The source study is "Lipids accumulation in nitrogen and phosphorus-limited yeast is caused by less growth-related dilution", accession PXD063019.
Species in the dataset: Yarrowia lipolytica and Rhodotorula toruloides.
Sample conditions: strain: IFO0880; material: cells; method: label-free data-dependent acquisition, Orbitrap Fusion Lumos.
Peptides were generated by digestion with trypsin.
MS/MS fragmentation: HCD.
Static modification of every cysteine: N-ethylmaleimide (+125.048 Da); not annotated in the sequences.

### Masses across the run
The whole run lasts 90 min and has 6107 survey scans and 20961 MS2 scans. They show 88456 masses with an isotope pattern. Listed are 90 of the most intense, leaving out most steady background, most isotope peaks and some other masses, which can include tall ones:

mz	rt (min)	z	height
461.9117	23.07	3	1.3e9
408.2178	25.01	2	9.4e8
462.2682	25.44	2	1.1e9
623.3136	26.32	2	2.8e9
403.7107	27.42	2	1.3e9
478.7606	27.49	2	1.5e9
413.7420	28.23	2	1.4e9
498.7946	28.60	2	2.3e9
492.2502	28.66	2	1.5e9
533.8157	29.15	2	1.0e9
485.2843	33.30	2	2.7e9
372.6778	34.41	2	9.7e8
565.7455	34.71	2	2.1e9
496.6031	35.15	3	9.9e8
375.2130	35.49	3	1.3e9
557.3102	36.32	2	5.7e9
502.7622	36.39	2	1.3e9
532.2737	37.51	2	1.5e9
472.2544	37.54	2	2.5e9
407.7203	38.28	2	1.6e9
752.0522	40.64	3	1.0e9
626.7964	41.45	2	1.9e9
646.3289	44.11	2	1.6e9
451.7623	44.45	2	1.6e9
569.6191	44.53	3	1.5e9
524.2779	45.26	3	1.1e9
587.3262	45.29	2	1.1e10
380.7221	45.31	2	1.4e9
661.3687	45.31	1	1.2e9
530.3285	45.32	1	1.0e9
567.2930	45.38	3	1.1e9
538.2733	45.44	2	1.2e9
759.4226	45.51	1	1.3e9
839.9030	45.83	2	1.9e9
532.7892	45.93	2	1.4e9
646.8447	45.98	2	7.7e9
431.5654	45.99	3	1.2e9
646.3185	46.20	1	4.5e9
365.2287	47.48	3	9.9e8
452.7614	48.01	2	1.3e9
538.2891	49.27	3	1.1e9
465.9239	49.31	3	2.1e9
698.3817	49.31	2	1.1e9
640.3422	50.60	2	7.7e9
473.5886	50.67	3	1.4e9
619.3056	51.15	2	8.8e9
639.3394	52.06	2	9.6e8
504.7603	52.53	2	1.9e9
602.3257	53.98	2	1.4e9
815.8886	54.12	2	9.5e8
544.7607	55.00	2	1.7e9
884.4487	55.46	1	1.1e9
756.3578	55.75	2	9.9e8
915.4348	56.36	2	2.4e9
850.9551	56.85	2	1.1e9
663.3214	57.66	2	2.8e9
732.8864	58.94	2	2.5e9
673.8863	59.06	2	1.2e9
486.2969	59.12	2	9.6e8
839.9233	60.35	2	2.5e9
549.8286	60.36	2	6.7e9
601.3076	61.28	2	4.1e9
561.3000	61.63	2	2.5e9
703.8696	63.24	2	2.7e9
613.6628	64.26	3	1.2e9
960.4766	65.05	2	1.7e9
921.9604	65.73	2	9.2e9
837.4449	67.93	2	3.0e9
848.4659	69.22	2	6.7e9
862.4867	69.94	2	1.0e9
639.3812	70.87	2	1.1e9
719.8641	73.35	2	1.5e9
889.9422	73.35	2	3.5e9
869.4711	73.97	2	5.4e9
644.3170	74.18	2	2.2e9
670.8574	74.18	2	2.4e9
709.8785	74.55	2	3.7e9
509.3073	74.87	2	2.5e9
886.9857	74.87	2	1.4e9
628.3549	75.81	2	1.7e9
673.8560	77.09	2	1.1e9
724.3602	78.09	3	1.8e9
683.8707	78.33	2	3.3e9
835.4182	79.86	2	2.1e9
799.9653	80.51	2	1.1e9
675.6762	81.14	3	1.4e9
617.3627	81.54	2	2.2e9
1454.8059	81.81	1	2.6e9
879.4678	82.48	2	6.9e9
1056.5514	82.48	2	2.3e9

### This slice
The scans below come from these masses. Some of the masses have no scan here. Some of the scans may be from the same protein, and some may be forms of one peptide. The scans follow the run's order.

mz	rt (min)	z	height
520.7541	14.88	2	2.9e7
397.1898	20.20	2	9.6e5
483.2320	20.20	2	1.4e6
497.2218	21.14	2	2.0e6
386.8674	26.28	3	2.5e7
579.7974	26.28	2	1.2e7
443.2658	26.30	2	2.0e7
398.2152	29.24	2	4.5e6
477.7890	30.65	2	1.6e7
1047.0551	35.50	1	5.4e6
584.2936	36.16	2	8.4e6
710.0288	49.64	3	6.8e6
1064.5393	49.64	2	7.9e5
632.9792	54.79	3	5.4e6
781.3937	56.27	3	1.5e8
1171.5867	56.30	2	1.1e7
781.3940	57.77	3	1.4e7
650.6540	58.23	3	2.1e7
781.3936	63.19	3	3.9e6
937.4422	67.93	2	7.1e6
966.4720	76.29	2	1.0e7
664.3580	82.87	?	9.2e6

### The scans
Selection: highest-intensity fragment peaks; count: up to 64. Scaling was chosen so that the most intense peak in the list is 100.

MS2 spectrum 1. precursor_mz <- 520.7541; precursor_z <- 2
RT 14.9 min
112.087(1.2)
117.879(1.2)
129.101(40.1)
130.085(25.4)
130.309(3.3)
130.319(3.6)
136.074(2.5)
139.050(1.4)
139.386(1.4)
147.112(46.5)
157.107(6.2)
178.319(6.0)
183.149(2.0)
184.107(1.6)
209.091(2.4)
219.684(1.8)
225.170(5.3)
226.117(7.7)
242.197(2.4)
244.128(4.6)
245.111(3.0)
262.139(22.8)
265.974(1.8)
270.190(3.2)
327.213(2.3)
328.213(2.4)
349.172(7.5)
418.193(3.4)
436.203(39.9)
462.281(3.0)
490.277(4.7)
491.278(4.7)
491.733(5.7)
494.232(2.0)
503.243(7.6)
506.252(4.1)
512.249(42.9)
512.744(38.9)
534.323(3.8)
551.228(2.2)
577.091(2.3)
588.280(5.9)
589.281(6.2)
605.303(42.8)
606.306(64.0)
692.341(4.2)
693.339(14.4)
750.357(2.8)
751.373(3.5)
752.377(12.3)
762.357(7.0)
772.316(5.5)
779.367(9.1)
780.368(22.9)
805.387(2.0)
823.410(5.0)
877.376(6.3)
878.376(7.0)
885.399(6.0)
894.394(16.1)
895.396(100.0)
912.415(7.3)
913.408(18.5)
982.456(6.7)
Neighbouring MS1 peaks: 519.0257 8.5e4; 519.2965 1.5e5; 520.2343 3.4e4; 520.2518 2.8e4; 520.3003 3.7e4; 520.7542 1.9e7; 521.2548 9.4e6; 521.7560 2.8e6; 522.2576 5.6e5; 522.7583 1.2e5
Marked peaks: 147.112 -> y1 +K | 262.139 -> y2 +D | 349.172 -> y3 +S | 436.203 -> y4 +S | 551.228 -> y5 +D | 270.190 -> b2 +RI | 327.213 -> b3 +G | 490.277 -> b4 +Y | 605.303 -> b5 +D | 692.341 -> b6 +S | 779.367 -> b7 +S | 894.394 -> b8 +D | 129.101 -> y1-18 | 130.085 -> y1-17 | 244.128 -> y2-18 | 245.111 -> y2-17 | 418.193 -> y4-18 | 588.280 -> b5-17 | 877.376 -> b8-17 | 242.197 -> a2 | 462.281 -> a4 | 751.373 -> a7 | 112.087 -> R-17 immonium | 136.074 -> Y immonium | 878.376 -> b8-17+i
Peptide call: RIGYDSSDK
Confidence in the match: almost certain, 99%

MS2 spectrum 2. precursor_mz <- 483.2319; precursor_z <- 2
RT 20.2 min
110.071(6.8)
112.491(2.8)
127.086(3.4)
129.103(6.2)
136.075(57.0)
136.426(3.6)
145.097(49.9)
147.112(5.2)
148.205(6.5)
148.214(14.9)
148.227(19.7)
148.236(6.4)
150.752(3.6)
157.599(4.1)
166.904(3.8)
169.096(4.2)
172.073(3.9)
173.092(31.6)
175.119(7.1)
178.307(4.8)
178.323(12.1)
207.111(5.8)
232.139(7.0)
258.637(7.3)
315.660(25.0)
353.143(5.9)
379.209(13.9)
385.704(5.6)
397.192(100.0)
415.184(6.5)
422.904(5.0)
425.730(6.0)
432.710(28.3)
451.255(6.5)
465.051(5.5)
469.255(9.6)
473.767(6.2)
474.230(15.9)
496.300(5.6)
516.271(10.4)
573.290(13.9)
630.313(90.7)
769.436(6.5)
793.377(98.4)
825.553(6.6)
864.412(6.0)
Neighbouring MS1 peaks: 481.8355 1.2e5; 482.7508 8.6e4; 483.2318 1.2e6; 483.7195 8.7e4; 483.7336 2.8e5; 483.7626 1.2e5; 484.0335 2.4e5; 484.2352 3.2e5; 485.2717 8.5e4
Marked peaks: 175.119 -> y1 +R | 232.139 -> y2 +G | 379.209 -> y3 +F | 516.271 -> y4 +H | 258.637 -> y4(2+) | 573.290 -> y5 +G | 630.313 -> y6 +G | 315.660 -> y6(2+) | 793.377 -> y7 +Y | 397.192 -> y7(2+) | 864.412 -> y8 +A | 432.710 -> y8(2+) | 173.092 -> b2 +TA | 145.097 -> a2 | 474.230 -> precursor-18(2+) | 110.071 -> H immonium | 136.075 -> Y immonium
Peptide call: TAYGGHFGR
Confidence in the match: almost certain, 99%

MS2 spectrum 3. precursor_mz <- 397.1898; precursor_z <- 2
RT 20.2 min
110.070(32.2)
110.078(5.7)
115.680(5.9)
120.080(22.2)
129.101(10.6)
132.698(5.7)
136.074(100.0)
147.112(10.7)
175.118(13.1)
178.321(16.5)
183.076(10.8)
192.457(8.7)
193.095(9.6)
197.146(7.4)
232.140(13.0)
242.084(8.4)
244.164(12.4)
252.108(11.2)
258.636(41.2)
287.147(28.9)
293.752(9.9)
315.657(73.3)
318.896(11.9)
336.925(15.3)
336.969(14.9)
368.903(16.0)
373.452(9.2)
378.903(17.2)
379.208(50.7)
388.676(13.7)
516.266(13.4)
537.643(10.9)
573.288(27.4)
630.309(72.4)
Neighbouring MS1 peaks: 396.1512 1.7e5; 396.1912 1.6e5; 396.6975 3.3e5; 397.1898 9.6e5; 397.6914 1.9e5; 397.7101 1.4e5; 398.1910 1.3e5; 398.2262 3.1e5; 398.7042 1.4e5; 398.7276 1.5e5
Relative to scan 2, this peptide measures about 172.08 Da lighter. The two peak together, so the shorter may have broken off the longer in the ion source. Shared peaks include that scan's y1, y2, y3, y4, y4(2+), y5, y6 and y6(2+).
Marked peaks: 175.118 -> y1 +R | 232.140 -> y2 +G | 379.208 -> y3 +F | 516.266 -> y4 +H | 258.636 -> y4(2+) | 573.288 -> y5 +G | 287.147 -> y5(2+) | 630.309 -> y6 +G | 315.657 -> y6(2+) | 193.095 -> a2 | 388.676 -> precursor-17(2+) | 252.108 -> internal GGH | 110.070 -> H immonium | 120.080 -> F immonium | 136.074 -> Y immonium
Peptide call: YGGHFGR
Confidence in the match: almost certain, 99%

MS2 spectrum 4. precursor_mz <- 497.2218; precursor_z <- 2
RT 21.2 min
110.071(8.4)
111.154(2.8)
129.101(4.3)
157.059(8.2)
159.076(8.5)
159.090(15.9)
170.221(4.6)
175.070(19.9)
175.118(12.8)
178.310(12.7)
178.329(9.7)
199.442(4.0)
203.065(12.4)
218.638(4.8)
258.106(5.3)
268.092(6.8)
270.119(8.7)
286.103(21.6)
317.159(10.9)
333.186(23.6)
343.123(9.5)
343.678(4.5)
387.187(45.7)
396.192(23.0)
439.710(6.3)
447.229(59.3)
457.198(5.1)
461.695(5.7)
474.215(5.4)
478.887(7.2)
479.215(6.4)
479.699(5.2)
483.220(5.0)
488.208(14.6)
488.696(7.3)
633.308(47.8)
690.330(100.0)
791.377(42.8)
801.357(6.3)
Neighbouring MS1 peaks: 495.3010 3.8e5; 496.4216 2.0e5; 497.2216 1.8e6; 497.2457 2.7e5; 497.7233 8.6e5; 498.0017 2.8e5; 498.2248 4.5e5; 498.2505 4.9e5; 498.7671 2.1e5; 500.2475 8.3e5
Marked peaks: 175.118 -> y1 +R | 333.186 -> y3 +GT | 447.229 -> y4 +N | 633.308 -> y5 +W | 317.159 -> y5(2+) | 690.330 -> y6 +G | 791.377 -> y7 +T | 396.192 -> y7(2+) | 439.710 -> y8(2+) +S | 203.065 -> b2 +DS | 387.187 -> y7-18(2+) | 286.103 -> b3-18 | 343.123 -> b4-18 | 175.070 -> a2 | 159.076 -> internal TG | 159.090 -> W immonium
Peptide call: DSTGWNGTR
Confidence in the match: almost certain, 99%

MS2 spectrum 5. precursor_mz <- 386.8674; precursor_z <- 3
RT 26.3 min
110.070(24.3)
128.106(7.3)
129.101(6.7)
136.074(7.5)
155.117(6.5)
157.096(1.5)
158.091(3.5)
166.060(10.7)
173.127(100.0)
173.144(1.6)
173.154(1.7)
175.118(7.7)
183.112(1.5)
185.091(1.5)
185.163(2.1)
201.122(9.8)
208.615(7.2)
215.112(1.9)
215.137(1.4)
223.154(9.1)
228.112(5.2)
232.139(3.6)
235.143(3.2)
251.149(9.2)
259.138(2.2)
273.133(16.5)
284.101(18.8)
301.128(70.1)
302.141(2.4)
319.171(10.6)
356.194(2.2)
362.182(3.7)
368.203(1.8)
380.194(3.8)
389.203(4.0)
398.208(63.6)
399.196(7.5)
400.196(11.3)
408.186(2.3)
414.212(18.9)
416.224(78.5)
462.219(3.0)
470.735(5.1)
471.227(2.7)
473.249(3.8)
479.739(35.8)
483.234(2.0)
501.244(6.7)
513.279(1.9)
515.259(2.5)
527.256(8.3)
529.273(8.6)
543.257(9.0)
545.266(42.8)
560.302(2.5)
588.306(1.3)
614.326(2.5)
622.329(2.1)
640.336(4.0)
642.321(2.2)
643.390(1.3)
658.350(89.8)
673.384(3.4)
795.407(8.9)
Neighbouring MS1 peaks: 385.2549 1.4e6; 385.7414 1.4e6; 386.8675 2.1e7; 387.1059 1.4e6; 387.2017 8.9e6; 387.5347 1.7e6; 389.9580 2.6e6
Marked peaks: 175.118 -> y1 +R | 232.139 -> y2 +G | 319.171 -> y3 +S | 416.224 -> y4 +P | 208.615 -> y4(2+) | 545.266 -> y5 +Q(deam) | 273.133 -> y5(2+) | 658.350 -> y6 +I | 795.407 -> y7 +H | 398.208 -> y7(2+) | 479.739 -> y8(2+) +Y | 529.273 -> y9(2+) +V | 201.122 -> b2 +TV | 501.244 -> b4 +YH | 614.326 -> b5 +I | 158.091 -> y1-17 | 215.112 -> y2-17 | 302.141 -> y3-17 | 399.196 -> y4-17 | 527.256 -> y5-18 | 640.336 -> y6-18 | 389.203 -> y7-18(2+) | 470.735 -> y8-18(2+) | 471.227 -> y8-17(2+) | 183.112 -> b2-18 | 483.234 -> b4-18 | 173.127 -> a2 | 473.249 -> a4 | 157.096 -> internal PS-28 | 185.091 -> internal PS | 223.154 -> internal HI-28 | 251.149 -> internal HI | 301.128 -> internal YH | 380.194 -> internal HIQ(deam) | 400.196 -> internal VYH | 414.212 -> internal YHI | 513.279 -> internal VYHI | 543.257 -> internal YHIQ(deam) | 110.070 -> H immonium | 136.074 -> Y immonium
Peptide call: TVYHIQ(deam)PSGR
Confidence in the match: almost certain, 99%

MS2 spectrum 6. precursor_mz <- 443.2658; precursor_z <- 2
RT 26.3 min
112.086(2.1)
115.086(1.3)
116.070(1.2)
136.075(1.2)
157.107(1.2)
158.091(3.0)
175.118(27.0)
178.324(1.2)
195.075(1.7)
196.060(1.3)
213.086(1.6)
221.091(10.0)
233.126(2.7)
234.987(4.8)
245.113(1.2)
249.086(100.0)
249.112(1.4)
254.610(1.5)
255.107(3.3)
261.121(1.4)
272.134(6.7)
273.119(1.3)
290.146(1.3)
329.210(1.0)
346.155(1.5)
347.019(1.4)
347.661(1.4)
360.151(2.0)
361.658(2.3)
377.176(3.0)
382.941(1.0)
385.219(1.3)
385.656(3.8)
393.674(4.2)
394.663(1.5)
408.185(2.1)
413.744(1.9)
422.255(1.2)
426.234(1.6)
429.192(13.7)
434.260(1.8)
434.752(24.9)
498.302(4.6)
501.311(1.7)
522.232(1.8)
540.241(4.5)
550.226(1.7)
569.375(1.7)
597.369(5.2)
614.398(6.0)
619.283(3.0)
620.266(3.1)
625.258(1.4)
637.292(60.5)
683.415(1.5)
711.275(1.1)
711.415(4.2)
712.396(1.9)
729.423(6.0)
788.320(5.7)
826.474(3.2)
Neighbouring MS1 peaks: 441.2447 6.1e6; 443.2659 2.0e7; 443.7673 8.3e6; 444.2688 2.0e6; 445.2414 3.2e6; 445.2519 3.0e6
Marked peaks: 175.118 -> y1 +R | 501.311 -> y4 +LVN | 614.398 -> y5 +L | 729.423 -> y6 +D | 272.134 -> b2 +RD | 385.219 -> b3 +L | 498.302 -> b4 +L | 597.369 -> b5 +V | 711.415 -> b6 +N | 157.107 -> y1-18 | 158.091 -> y1-17 | 712.396 -> y6-17 | 255.107 -> b2-17 | 569.375 -> a5 | 683.415 -> a6 | 434.260 -> precursor-18(2+) | 434.752 -> precursor-17(2+) | 112.086 -> R-17 immonium
Peptide call: RDLLVNR
Confidence in the match: almost certain, 99%

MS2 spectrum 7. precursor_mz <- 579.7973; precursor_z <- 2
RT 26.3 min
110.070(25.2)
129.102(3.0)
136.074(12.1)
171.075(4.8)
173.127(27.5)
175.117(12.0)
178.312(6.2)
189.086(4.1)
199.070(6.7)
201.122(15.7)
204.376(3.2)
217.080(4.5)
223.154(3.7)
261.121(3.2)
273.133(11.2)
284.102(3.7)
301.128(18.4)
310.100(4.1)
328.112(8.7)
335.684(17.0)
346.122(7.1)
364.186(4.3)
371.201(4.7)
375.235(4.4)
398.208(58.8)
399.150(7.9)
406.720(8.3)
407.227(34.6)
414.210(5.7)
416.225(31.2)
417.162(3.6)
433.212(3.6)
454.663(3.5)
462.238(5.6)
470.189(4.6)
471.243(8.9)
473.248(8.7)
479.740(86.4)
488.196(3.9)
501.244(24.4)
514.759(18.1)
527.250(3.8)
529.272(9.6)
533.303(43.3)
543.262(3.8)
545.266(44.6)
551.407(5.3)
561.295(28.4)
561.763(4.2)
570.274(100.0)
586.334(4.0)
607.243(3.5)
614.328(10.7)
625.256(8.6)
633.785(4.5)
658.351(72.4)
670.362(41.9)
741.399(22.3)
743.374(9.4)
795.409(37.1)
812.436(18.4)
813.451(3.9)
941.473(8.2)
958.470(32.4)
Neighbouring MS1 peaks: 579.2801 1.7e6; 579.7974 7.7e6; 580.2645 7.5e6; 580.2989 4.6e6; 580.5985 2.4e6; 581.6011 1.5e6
The same neutral mass as scan 5, in a different charge state and at about the same time. Recurring here: that scan's y1, y4, y5, y6, y7, y7(2+), y8(2+) and y9(2+).
Marked peaks: 175.117 -> y1 +R | 416.225 -> y4 +PSG | 545.266 -> y5 +Q(deam) | 658.351 -> y6 +I | 795.409 -> y7 +H | 398.208 -> y7(2+) | 958.470 -> y8 +Y | 479.740 -> y8(2+) | 529.272 -> y9(2+) +V | 201.122 -> b2 +TV | 364.186 -> b3 +Y | 501.244 -> b4 +H | 614.328 -> b5 +I | 743.374 -> b6 +Q(deam) | 173.127 -> a2 | 473.248 -> a4 | 586.334 -> a5 | 273.133 -> internal YH-28 | 301.128 -> internal YH | 414.210 -> internal YHI | 110.070 -> H immonium | 136.074 -> Y immonium
Peptide call: TVYHIQ(deam)PSGR
Confidence in the match: almost certain, 99%

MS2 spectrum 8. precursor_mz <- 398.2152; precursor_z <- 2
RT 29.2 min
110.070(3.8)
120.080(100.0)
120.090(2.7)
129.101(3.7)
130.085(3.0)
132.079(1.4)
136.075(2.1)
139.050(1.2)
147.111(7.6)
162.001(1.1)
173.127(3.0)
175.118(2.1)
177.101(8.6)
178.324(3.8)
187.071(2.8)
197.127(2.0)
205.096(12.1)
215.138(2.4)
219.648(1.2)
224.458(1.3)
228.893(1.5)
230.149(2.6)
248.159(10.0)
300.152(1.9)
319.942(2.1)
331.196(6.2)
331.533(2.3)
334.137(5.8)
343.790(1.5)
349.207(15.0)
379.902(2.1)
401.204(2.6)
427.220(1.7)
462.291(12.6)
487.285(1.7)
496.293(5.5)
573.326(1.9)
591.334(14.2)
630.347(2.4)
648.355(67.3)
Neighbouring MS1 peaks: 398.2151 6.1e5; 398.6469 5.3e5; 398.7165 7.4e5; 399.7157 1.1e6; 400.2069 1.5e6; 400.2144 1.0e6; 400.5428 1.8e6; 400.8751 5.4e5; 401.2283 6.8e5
Marked peaks: 147.111 -> y1 +K | 248.159 -> y2 +T | 349.207 -> y3 +T | 462.291 -> y4 +I | 591.334 -> y5 +E | 648.355 -> y6 +G | 205.096 -> b2 +FG | 334.137 -> b3 +E | 129.101 -> y1-18 | 130.085 -> y1-17 | 230.149 -> y2-18 | 331.196 -> y3-18 | 573.326 -> y5-18 | 630.347 -> y6-18 | 177.101 -> a2 | 187.071 -> internal GE | 197.127 -> internal IT-18 | 215.138 -> internal IT | 300.152 -> internal GEI | 401.204 -> internal GEIT | 120.080 -> F immonium
Peptide call: FGEITTK
Confidence in the match: almost certain, 99%

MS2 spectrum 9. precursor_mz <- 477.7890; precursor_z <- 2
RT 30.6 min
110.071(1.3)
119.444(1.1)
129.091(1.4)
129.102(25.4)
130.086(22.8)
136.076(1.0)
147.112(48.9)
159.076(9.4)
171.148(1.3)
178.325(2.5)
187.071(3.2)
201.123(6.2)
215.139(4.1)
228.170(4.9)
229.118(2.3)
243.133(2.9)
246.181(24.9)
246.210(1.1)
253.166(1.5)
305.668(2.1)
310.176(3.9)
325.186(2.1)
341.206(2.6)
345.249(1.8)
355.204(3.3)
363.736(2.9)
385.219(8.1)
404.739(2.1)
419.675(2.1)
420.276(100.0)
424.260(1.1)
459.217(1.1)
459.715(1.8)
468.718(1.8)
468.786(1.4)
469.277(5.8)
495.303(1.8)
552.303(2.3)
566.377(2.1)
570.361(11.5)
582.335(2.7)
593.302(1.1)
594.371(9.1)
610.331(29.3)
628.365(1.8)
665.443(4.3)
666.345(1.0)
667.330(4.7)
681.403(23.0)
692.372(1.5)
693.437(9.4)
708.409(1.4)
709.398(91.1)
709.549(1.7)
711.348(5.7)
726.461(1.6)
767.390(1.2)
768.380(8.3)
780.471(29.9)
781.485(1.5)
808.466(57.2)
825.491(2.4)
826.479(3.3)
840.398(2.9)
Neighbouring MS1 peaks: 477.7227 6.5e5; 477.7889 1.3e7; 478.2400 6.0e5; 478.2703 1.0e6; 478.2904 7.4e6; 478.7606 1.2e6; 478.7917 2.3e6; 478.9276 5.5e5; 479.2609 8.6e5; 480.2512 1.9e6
Marked peaks: 147.112 -> y1 +K | 246.181 -> y2 +V | 345.249 -> y3 +V | 570.361 -> y6 +PGA | 726.461 -> y7 +R | 363.736 -> y7(2+) | 420.276 -> y8(2+) +L | 229.118 -> b2 +DL | 385.219 -> b3 +R | 610.331 -> b6 +PGA | 305.668 -> b6(2+) | 709.398 -> b7 +V | 355.204 -> b7(2+) | 808.466 -> b8 +V | 404.739 -> b8(2+) | 129.102 -> y1-18 | 130.086 -> y1-17 | 228.170 -> y2-18 | 593.302 -> b6-17 | 692.372 -> b7-17 | 201.123 -> a2 | 582.335 -> a6 | 681.403 -> a7 | 780.471 -> a8 | 468.786 -> precursor-18(2+) | 469.277 -> precursor-17(2+) | 325.186 -> internal PGAV
Peptide call: DLRPGAVVK
Confidence in the match: almost certain, 99%

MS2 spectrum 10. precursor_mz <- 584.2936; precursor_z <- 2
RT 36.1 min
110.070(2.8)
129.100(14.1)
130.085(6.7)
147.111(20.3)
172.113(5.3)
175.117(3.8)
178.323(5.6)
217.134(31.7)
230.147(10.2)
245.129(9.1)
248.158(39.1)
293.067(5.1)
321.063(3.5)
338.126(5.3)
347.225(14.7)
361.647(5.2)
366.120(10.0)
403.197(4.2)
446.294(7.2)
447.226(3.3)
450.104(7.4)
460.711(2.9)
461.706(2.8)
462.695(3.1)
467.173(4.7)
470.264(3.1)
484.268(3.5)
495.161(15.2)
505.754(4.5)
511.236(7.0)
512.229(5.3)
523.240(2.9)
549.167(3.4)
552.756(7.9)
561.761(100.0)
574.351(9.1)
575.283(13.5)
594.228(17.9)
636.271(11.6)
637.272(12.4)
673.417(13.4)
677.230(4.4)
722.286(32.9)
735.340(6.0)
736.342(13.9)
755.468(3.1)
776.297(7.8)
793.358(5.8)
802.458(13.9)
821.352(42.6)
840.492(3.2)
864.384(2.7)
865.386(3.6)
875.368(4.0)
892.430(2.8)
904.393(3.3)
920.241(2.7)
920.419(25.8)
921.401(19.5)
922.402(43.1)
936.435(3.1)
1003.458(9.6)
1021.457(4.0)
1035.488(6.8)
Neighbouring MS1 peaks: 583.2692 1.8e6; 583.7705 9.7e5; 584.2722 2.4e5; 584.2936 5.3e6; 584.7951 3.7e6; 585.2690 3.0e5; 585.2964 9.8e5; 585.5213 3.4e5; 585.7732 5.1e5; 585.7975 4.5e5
Marked peaks: 147.111 -> y1 +K | 248.158 -> y2 +T | 347.225 -> y3 +V | 446.294 -> y4 +V | 574.351 -> y5 +Q | 673.417 -> y6 +V | 802.458 -> y7 +E | 470.264 -> y8(2+) +H | 366.120 -> b2 +CH | 495.161 -> b3 +E | 594.228 -> b4 +V | 722.286 -> b5 +Q | 361.647 -> b5(2+) | 821.352 -> b6 +V | 920.419 -> b7 +V | 460.711 -> b7(2+) | 1021.457 -> b8 +T | 511.236 -> b8(2+) | 129.100 -> y1-18 | 130.085 -> y1-17 | 230.147 -> y2-18 | 1003.458 -> b8-18 | 338.126 -> a2 | 793.358 -> a6 | 892.430 -> a7 | 575.283 -> precursor-18(2+) | 110.070 -> H immonium
Peptide call: CHEVQVVTK
Confidence in the match: almost certain, 99%

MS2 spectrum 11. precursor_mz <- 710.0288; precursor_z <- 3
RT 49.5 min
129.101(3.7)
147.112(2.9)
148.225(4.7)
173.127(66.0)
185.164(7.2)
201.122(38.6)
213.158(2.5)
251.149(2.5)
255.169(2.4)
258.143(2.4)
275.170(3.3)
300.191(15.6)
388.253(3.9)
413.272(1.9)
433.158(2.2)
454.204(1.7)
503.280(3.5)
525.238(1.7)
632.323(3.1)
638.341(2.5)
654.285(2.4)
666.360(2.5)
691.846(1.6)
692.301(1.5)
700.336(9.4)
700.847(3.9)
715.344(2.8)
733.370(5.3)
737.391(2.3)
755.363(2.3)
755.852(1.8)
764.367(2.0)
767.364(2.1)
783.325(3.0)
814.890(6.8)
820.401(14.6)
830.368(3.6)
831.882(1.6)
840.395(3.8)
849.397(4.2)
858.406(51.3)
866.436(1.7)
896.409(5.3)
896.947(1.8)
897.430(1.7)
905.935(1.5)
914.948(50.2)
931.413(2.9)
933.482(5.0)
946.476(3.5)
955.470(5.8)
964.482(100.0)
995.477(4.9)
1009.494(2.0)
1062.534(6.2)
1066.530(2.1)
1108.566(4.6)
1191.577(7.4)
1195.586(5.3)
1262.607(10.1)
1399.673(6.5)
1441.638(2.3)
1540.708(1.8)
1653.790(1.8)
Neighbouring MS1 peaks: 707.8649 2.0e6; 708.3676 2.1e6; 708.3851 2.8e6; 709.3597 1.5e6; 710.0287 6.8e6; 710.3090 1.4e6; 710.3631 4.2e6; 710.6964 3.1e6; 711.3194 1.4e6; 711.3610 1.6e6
Marked peaks: 147.112 -> y1 +K | 275.170 -> y2 +Q | 388.253 -> y3 +L | 503.280 -> y4 +D | 632.323 -> y5 +E | 733.370 -> y6 +T | 820.401 -> y7 +S | 933.482 -> y8 +I | 1062.534 -> y9 +E | 1191.577 -> y10 +E | 1262.607 -> y11 +A | 1399.673 -> y12 +H | 700.336 -> y12(2+) | 764.367 -> y13(2+) +Q | 814.890 -> y14(2+) +T | 858.406 -> y15(2+) +S | 914.948 -> y16(2+) +I | 964.482 -> y17(2+) +V | 201.122 -> b2 +TV | 300.191 -> b3 +V | 413.272 -> b4 +I | 1195.586 -> b11 | 129.101 -> y1-18 | 258.143 -> y2-17 | 755.363 -> y13-18(2+) | 755.852 -> y13-17(2+) | 849.397 -> y15-18(2+) | 905.935 -> y16-18(2+) | 955.470 -> y17-18(2+) | 173.127 -> a2 | 185.164 -> internal VI-28 | 213.158 -> internal VI | 433.158 -> internal STED | 454.204 -> internal STQH
Peptide call: TVVISTQHAEEISTEDLQK
Confidence in the match: almost certain, 99%

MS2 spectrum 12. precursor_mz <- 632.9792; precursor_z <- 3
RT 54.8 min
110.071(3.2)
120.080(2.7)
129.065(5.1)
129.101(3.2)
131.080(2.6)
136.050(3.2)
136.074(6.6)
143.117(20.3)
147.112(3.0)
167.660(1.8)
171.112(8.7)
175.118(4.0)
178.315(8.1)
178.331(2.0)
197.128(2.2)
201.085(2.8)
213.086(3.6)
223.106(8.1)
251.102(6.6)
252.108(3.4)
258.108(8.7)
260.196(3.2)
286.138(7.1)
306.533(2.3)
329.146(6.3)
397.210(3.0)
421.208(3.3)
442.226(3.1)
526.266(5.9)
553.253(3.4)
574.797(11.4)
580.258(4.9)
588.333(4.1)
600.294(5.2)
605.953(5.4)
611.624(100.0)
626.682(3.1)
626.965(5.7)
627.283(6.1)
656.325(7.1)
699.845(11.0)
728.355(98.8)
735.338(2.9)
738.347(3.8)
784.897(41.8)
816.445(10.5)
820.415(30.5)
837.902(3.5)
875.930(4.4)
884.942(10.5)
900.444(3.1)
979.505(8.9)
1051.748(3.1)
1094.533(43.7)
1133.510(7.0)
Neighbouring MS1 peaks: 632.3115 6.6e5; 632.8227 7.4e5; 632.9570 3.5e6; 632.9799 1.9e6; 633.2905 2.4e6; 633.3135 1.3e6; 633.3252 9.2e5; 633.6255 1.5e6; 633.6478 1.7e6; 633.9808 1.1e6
Marked peaks: 175.118 -> y1 +R | 526.266 -> y8(2+) | 574.797 -> y9(2+) +P | 656.325 -> y10(2+) +Y | 699.845 -> y11(2+) +S | 728.355 -> y12(2+) +G | 784.897 -> y13(2+) +L | 820.415 -> y14(2+) +A | 884.942 -> y15(2+) +E | 129.065 -> b2 +GA | 258.108 -> b3 +E | 329.146 -> b4 +A | 442.226 -> b5 +L | 875.930 -> y15-18(2+) | 143.117 -> internal LG-28 | 171.112 -> internal LG | 201.085 -> internal AE | 223.106 -> internal SY-28 | 251.102 -> internal SY | 421.208 -> internal LGSY | 136.074 -> Y immonium
Peptide call: GAEALGSYPYRPSLMER
Confidence in the match: almost certain, 99%

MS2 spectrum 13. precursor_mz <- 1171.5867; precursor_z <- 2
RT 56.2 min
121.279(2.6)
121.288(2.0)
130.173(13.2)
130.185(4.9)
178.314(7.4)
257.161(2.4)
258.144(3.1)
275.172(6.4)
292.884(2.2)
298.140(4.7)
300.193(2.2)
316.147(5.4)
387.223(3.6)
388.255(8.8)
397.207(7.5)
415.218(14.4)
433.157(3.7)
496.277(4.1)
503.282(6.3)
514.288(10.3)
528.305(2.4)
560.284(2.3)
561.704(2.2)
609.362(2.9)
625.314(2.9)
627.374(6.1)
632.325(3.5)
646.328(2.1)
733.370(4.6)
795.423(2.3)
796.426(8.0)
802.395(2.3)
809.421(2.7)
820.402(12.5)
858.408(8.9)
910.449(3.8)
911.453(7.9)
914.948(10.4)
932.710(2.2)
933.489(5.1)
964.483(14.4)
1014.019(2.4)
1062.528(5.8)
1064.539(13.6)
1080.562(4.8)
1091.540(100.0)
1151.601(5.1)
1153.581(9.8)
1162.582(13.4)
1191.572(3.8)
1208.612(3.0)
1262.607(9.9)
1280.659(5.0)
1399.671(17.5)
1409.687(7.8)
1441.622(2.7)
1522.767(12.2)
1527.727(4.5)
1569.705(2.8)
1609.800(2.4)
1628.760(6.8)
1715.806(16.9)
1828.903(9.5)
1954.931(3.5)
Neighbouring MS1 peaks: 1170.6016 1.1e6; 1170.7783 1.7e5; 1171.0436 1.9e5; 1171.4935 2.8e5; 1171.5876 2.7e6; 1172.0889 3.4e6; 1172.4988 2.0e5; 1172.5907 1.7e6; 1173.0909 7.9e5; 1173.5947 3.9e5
Compared with scan 11, the neutral mass is about 214.09 Da heavier. Shared peaks include that scan's y8, y9, y10, y11, y12, y15(2+), y16(2+) and y17(2+). Moved by the same mass: that scan's b2 to 415.218 (b4 here), b3 to 514.288 (b5 here), b4 to 627.374 (b6 here), b11 to 1409.687 (b13 here).
Marked peaks: 275.172 -> y2 +QK | 388.255 -> y3 +L | 503.282 -> y4 +D | 632.325 -> y5 +E | 733.370 -> y6 +T | 820.402 -> y7 +S | 933.489 -> y8 +I | 1062.528 -> y9 +E | 1191.572 -> y10 +E | 1262.607 -> y11 +A | 1399.671 -> y12 +H | 1527.727 -> y13 +Q | 1628.760 -> y14 +T | 1715.806 -> y15 +S | 858.408 -> y15(2+) | 1828.903 -> y16 +I | 914.948 -> y16(2+) | 964.483 -> y17(2+) +V | 1014.019 -> y18(2+) +V | 1064.539 -> y19(2+) +T | 316.147 -> b3 +VDT | 415.218 -> b4 +V | 514.288 -> b5 +V | 627.374 -> b6 +I | 1080.562 -> b10 | 1151.601 -> b11 +A | 1280.659 -> b12 +E | 1409.687 -> b13 +E | 1522.767 -> b14 +I | 1609.800 -> b15 +S | 1954.931 -> b18 +TED | 257.161 -> y2-18 | 258.144 -> y2-17 | 802.395 -> y7-18 | 298.140 -> b3-18 | 397.207 -> b4-18 | 496.277 -> b5-18 | 609.362 -> b6-18 | 911.453 -> b17-18(2+) | 387.223 -> a4 | 1162.582 -> precursor-18(2+) | 300.193 -> internal TVV | 433.157 -> internal STED
Peptide call: VDTVVISTQHAEEISTEDLQK
Confidence in the match: almost certain, 99%

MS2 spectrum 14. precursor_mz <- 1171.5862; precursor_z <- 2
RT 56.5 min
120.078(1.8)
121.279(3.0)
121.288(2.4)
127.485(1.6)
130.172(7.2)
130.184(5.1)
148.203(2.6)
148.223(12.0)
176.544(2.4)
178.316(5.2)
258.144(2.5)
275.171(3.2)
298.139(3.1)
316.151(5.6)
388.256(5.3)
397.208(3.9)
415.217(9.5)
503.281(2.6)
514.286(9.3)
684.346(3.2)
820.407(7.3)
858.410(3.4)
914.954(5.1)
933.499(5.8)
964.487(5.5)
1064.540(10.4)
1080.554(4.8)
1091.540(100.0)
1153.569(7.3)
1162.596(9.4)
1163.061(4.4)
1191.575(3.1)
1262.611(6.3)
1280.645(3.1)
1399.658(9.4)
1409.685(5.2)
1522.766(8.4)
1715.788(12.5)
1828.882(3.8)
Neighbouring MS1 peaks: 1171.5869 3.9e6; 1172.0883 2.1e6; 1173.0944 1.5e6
Same precursor as scan 13 and at about the same time. The peaks in common include scan 13's y11, y12, y15, y15(2+), y16, y16(2+), y17(2+) and y19(2+).
Marked peaks: 275.171 -> y2 +QK | 388.256 -> y3 +L | 503.281 -> y4 +D | 820.407 -> y7 +STE | 933.499 -> y8 +I | 1191.575 -> y10 +EE | 1262.611 -> y11 +A | 1399.658 -> y12 +H | 1715.788 -> y15 +STQ | 858.410 -> y15(2+) | 1828.882 -> y16 +I | 914.954 -> y16(2+) | 964.487 -> y17(2+) +V | 1064.540 -> y19(2+) +TV | 316.151 -> b3 +VDT | 415.217 -> b4 +V | 514.286 -> b5 +V | 1080.554 -> b10 | 1280.645 -> b12 +AE | 1409.685 -> b13 +E | 1522.766 -> b14 +I | 258.144 -> y2-17 | 298.139 -> b3-18 | 397.208 -> b4-18 | 1162.596 -> precursor-18(2+) | 1163.061 -> precursor-17(2+)
Peptide call: VDTVVISTQHAEEISTEDLQK
Confidence in the match: almost certain, 99%

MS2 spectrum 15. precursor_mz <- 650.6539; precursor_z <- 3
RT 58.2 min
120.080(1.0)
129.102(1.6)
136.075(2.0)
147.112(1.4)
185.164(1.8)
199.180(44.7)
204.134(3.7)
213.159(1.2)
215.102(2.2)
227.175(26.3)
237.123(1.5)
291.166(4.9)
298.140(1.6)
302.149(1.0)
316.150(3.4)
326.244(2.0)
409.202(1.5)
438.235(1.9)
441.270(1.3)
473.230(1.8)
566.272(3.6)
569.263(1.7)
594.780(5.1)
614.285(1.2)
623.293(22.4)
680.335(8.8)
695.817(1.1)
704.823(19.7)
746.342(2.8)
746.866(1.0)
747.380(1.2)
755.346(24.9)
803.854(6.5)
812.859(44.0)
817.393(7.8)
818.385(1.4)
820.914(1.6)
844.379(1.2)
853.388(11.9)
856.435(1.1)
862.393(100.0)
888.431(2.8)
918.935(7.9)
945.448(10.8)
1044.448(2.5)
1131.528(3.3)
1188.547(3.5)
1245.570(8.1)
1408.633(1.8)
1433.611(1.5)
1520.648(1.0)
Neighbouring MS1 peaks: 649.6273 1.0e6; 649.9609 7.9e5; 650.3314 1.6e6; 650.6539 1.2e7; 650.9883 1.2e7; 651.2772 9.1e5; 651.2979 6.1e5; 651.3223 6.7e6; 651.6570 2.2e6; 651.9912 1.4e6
Marked peaks: 147.112 -> y1 +K | 204.134 -> y2 +G | 291.166 -> y3 +S | 438.235 -> y4 +F | 680.335 -> y8 | 817.393 -> y9 +H | 409.202 -> y9(2+) | 888.431 -> y10 +A | 945.448 -> y11 +G | 473.230 -> y11(2+) | 1131.528 -> y12 +W | 566.272 -> y12(2+) | 1188.547 -> y13 +G | 594.780 -> y13(2+) | 1245.570 -> y14 +G | 623.293 -> y14(2+) | 1408.633 -> y15 +Y | 704.823 -> y15(2+) | 755.346 -> y16(2+) +T | 812.859 -> y17(2+) +D | 862.393 -> y18(2+) +V | 918.935 -> y19(2+) +I | 227.175 -> b2 +II | 326.244 -> b3 +V | 441.270 -> b4 +D | 129.102 -> y1-18 | 614.285 -> y14-18(2+) | 695.817 -> y15-18(2+) | 746.342 -> y16-18(2+) | 803.854 -> y17-18(2+) | 853.388 -> y18-18(2+) | 199.180 -> a2 | 185.164 -> internal IV-28 | 213.159 -> internal IV | 215.102 -> internal VD | 298.140 -> internal VDT-18 | 316.150 -> internal VDT | 120.080 -> F immonium | 136.075 -> Y immonium
Peptide call: IIVDTYGGWGAHGGGAFSGK
Confidence in the match: almost certain, 99%

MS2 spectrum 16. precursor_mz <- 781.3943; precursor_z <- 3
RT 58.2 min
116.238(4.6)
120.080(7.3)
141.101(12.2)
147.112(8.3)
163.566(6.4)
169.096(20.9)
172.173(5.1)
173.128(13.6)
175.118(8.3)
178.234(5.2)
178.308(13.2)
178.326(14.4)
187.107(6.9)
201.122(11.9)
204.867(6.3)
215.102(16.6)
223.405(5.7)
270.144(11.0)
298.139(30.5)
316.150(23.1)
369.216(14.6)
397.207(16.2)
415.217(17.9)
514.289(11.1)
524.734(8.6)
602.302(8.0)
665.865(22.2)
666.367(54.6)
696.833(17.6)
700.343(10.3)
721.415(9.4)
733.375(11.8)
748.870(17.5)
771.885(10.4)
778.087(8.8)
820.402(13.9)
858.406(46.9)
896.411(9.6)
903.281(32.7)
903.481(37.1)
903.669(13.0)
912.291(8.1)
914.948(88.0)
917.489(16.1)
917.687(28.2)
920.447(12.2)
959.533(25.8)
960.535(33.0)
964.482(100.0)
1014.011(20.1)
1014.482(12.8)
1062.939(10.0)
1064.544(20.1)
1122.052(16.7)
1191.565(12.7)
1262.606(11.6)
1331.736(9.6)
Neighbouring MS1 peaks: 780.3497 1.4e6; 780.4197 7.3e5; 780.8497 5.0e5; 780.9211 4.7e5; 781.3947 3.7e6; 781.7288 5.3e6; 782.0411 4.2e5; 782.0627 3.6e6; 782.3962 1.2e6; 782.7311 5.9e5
The same neutral mass as scan 13, at another charge, but 2 min later. The peaks in common include scan 13's y7, y10, y11, y15(2+), y16(2+), y17(2+), y18(2+) and y19(2+).
Marked peaks: 147.112 -> y1 +K | 733.375 -> y6 | 820.402 -> y7 +S | 1191.565 -> y10 +EEI | 1262.606 -> y11 +A | 700.343 -> y12(2+) +H | 858.406 -> y15(2+) +STQ | 914.948 -> y16(2+) +I | 964.482 -> y17(2+) +V | 1014.011 -> y18(2+) +V | 1064.544 -> y19(2+) +T | 1122.052 -> y20(2+) +D | 215.102 -> b2 +VD | 316.150 -> b3 +T | 415.217 -> b4 +V | 514.289 -> b5 +V | 920.447 -> b17(2+) | 298.139 -> b3-18 | 397.207 -> b4-18 | 696.833 -> b13-17(2+) | 187.107 -> a2 | 173.128 -> internal TV-28 | 201.122 -> internal TV
Peptide call: VDTVVISTQHAEEISTEDLQK
Confidence in the match: almost certain, 99%

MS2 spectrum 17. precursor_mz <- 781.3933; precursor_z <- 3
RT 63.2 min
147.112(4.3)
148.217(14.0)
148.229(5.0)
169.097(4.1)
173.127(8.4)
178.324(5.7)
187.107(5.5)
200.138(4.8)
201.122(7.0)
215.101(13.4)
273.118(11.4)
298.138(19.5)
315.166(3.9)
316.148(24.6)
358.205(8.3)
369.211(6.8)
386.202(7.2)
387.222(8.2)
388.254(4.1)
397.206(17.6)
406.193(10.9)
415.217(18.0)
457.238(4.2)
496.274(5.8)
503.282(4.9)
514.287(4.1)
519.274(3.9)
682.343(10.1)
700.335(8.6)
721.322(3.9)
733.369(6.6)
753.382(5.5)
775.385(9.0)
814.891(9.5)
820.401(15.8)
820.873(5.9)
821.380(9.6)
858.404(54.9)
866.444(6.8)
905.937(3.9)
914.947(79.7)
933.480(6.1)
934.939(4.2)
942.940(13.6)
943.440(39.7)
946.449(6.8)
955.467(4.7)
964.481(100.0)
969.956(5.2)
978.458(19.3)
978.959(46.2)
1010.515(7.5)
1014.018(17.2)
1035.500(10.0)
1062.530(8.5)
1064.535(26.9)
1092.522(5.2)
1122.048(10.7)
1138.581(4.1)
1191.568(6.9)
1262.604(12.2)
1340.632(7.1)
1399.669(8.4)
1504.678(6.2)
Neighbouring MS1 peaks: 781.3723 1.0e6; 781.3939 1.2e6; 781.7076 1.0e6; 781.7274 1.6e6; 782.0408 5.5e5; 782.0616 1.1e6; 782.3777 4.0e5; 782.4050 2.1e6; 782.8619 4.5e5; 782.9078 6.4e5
The same neutral mass as scan 14, in a different charge state, but 7 min later. The peaks in common include that scan's y8, y10, y11, y12, y15(2+), y16(2+), y17(2+) and y19(2+).
Marked peaks: 147.112 -> y1 +K | 388.254 -> y3 +LQ | 503.282 -> y4 +D | 733.369 -> y6 +TE | 820.401 -> y7 +S | 933.480 -> y8 +I | 1062.530 -> y9 +E | 1191.568 -> y10 +E | 1262.604 -> y11 +A | 1399.669 -> y12 +H | 700.335 -> y12(2+) | 814.891 -> y14(2+) +TQ | 858.404 -> y15(2+) +S | 914.947 -> y16(2+) +I | 964.481 -> y17(2+) +V | 1014.018 -> y18(2+) +V | 1064.535 -> y19(2+) +T | 1122.048 -> y20(2+) +D | 215.101 -> b2 +VD | 316.148 -> b3 +T | 415.217 -> b4 +V | 514.287 -> b5 +V | 905.937 -> y16-18(2+) | 955.467 -> y17-18(2+) | 298.138 -> b3-18 | 397.206 -> b4-18 | 496.274 -> b5-18 | 753.382 -> b14-17(2+) | 187.107 -> a2 | 387.222 -> a4 | 775.385 -> precursor-18(3+) | 173.127 -> internal TV-28 | 201.122 -> internal TV
Peptide call: VDTVVISTQHAEEISTEDLQK
Confidence in the match: almost certain, 99%

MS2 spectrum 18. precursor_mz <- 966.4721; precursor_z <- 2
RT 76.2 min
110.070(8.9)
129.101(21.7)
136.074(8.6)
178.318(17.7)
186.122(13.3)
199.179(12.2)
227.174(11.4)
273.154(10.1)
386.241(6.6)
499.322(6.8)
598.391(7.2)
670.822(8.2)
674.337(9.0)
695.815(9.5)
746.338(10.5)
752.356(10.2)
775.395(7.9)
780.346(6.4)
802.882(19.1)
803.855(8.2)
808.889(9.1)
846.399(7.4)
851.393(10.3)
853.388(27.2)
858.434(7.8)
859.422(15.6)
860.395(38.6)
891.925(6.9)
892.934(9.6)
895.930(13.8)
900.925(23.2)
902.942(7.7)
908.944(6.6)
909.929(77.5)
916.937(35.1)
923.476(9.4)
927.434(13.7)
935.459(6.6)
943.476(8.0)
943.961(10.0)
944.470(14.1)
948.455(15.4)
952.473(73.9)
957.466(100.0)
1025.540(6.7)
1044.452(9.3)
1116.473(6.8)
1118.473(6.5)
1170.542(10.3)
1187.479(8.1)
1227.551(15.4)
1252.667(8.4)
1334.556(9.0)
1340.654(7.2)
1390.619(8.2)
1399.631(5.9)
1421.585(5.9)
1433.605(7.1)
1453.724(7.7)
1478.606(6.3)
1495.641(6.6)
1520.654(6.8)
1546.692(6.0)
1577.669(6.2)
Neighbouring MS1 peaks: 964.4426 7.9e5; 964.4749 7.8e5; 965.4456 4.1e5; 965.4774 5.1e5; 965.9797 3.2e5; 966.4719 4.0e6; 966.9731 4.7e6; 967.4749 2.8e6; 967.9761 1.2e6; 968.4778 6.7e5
Marked peaks: no assignments
Peptide call: none found

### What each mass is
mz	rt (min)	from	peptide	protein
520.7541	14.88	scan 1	RIGYDSSDK	S-adenosylmethionine synthase (A0A2T0A9U3)
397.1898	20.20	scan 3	YGGHFGR	S-adenosylmethionine synthase (A0A2T0A9U3)
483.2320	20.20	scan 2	TAYGGHFGR	S-adenosylmethionine synthase (A0A2T0A9U3)
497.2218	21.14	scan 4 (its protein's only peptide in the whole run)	DSTGWNGTR	Phosphoglucomutase 1 (A0A2T0ACE9) (rests on one peptide)
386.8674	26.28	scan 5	TVYHIQ(deam)PSGR	S-adenosylmethionine synthase (A0A2T0A9U3)
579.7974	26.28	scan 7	TVYHIQ(deam)PSGR	S-adenosylmethionine synthase (A0A2T0A9U3)
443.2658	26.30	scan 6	RDLLVNR	3'-5' exonuclease domain-containing protein (A0A2T0A9C9)
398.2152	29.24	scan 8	FGEITTK	S-adenosylmethionine synthase (A0A2T0A9U3)
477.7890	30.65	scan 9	DLRPGAVVK	S-adenosylmethionine synthase (A0A2T0A9U3)
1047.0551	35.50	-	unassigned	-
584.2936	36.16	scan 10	CHEVQVVTK	3'-5' exonuclease domain-containing protein (A0A2T0A9C9)
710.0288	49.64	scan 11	TVVISTQHAEEISTEDLQK	S-adenosylmethionine synthase (A0A2T0A9U3)
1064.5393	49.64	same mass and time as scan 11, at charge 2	TVVISTQHAEEISTEDLQK	S-adenosylmethionine synthase (A0A2T0A9U3)
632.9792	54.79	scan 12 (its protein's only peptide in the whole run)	GAEALGSYPYRPSLMER	FGENESH: predicted gene_7.530 protein (A0A0K3CF11) (rests on one peptide)
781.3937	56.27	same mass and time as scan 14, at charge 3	VDTVVISTQHAEEISTEDLQK	S-adenosylmethionine synthase (A0A2T0A9U3)
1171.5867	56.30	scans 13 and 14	VDTVVISTQHAEEISTEDLQK	S-adenosylmethionine synthase (A0A2T0A9U3)
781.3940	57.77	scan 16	VDTVVISTQHAEEISTEDLQK	S-adenosylmethionine synthase (A0A2T0A9U3)
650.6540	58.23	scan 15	IIVDTYGGWGAHGGGAFSGK	S-adenosylmethionine synthase (A0A2T0A9U3)
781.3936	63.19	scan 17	VDTVVISTQHAEEISTEDLQK	S-adenosylmethionine synthase (A0A2T0A9U3)
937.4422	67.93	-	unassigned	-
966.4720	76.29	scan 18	unassigned	-
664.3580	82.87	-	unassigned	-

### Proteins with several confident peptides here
- Scans 1, 2, 3, 5, 7, 8, 9, 11, 13, 14, 15, 16 and 17: 9 peptides of S-adenosylmethionine synthase (AAT19DRAFT_13771, A0A2T0A9U3). These scans cover residues 97-103, 118-126, 228-248, 268-277, 294-313, 384-392 and 404-412 of its 425 residues.
- Scans 6 and 10: 2 peptides of 3'-5' exonuclease domain-containing protein (AAT19DRAFT_14967, A0A2T0A9C9). These scans cover residues 157-165 and 331-337 of its 400 residues.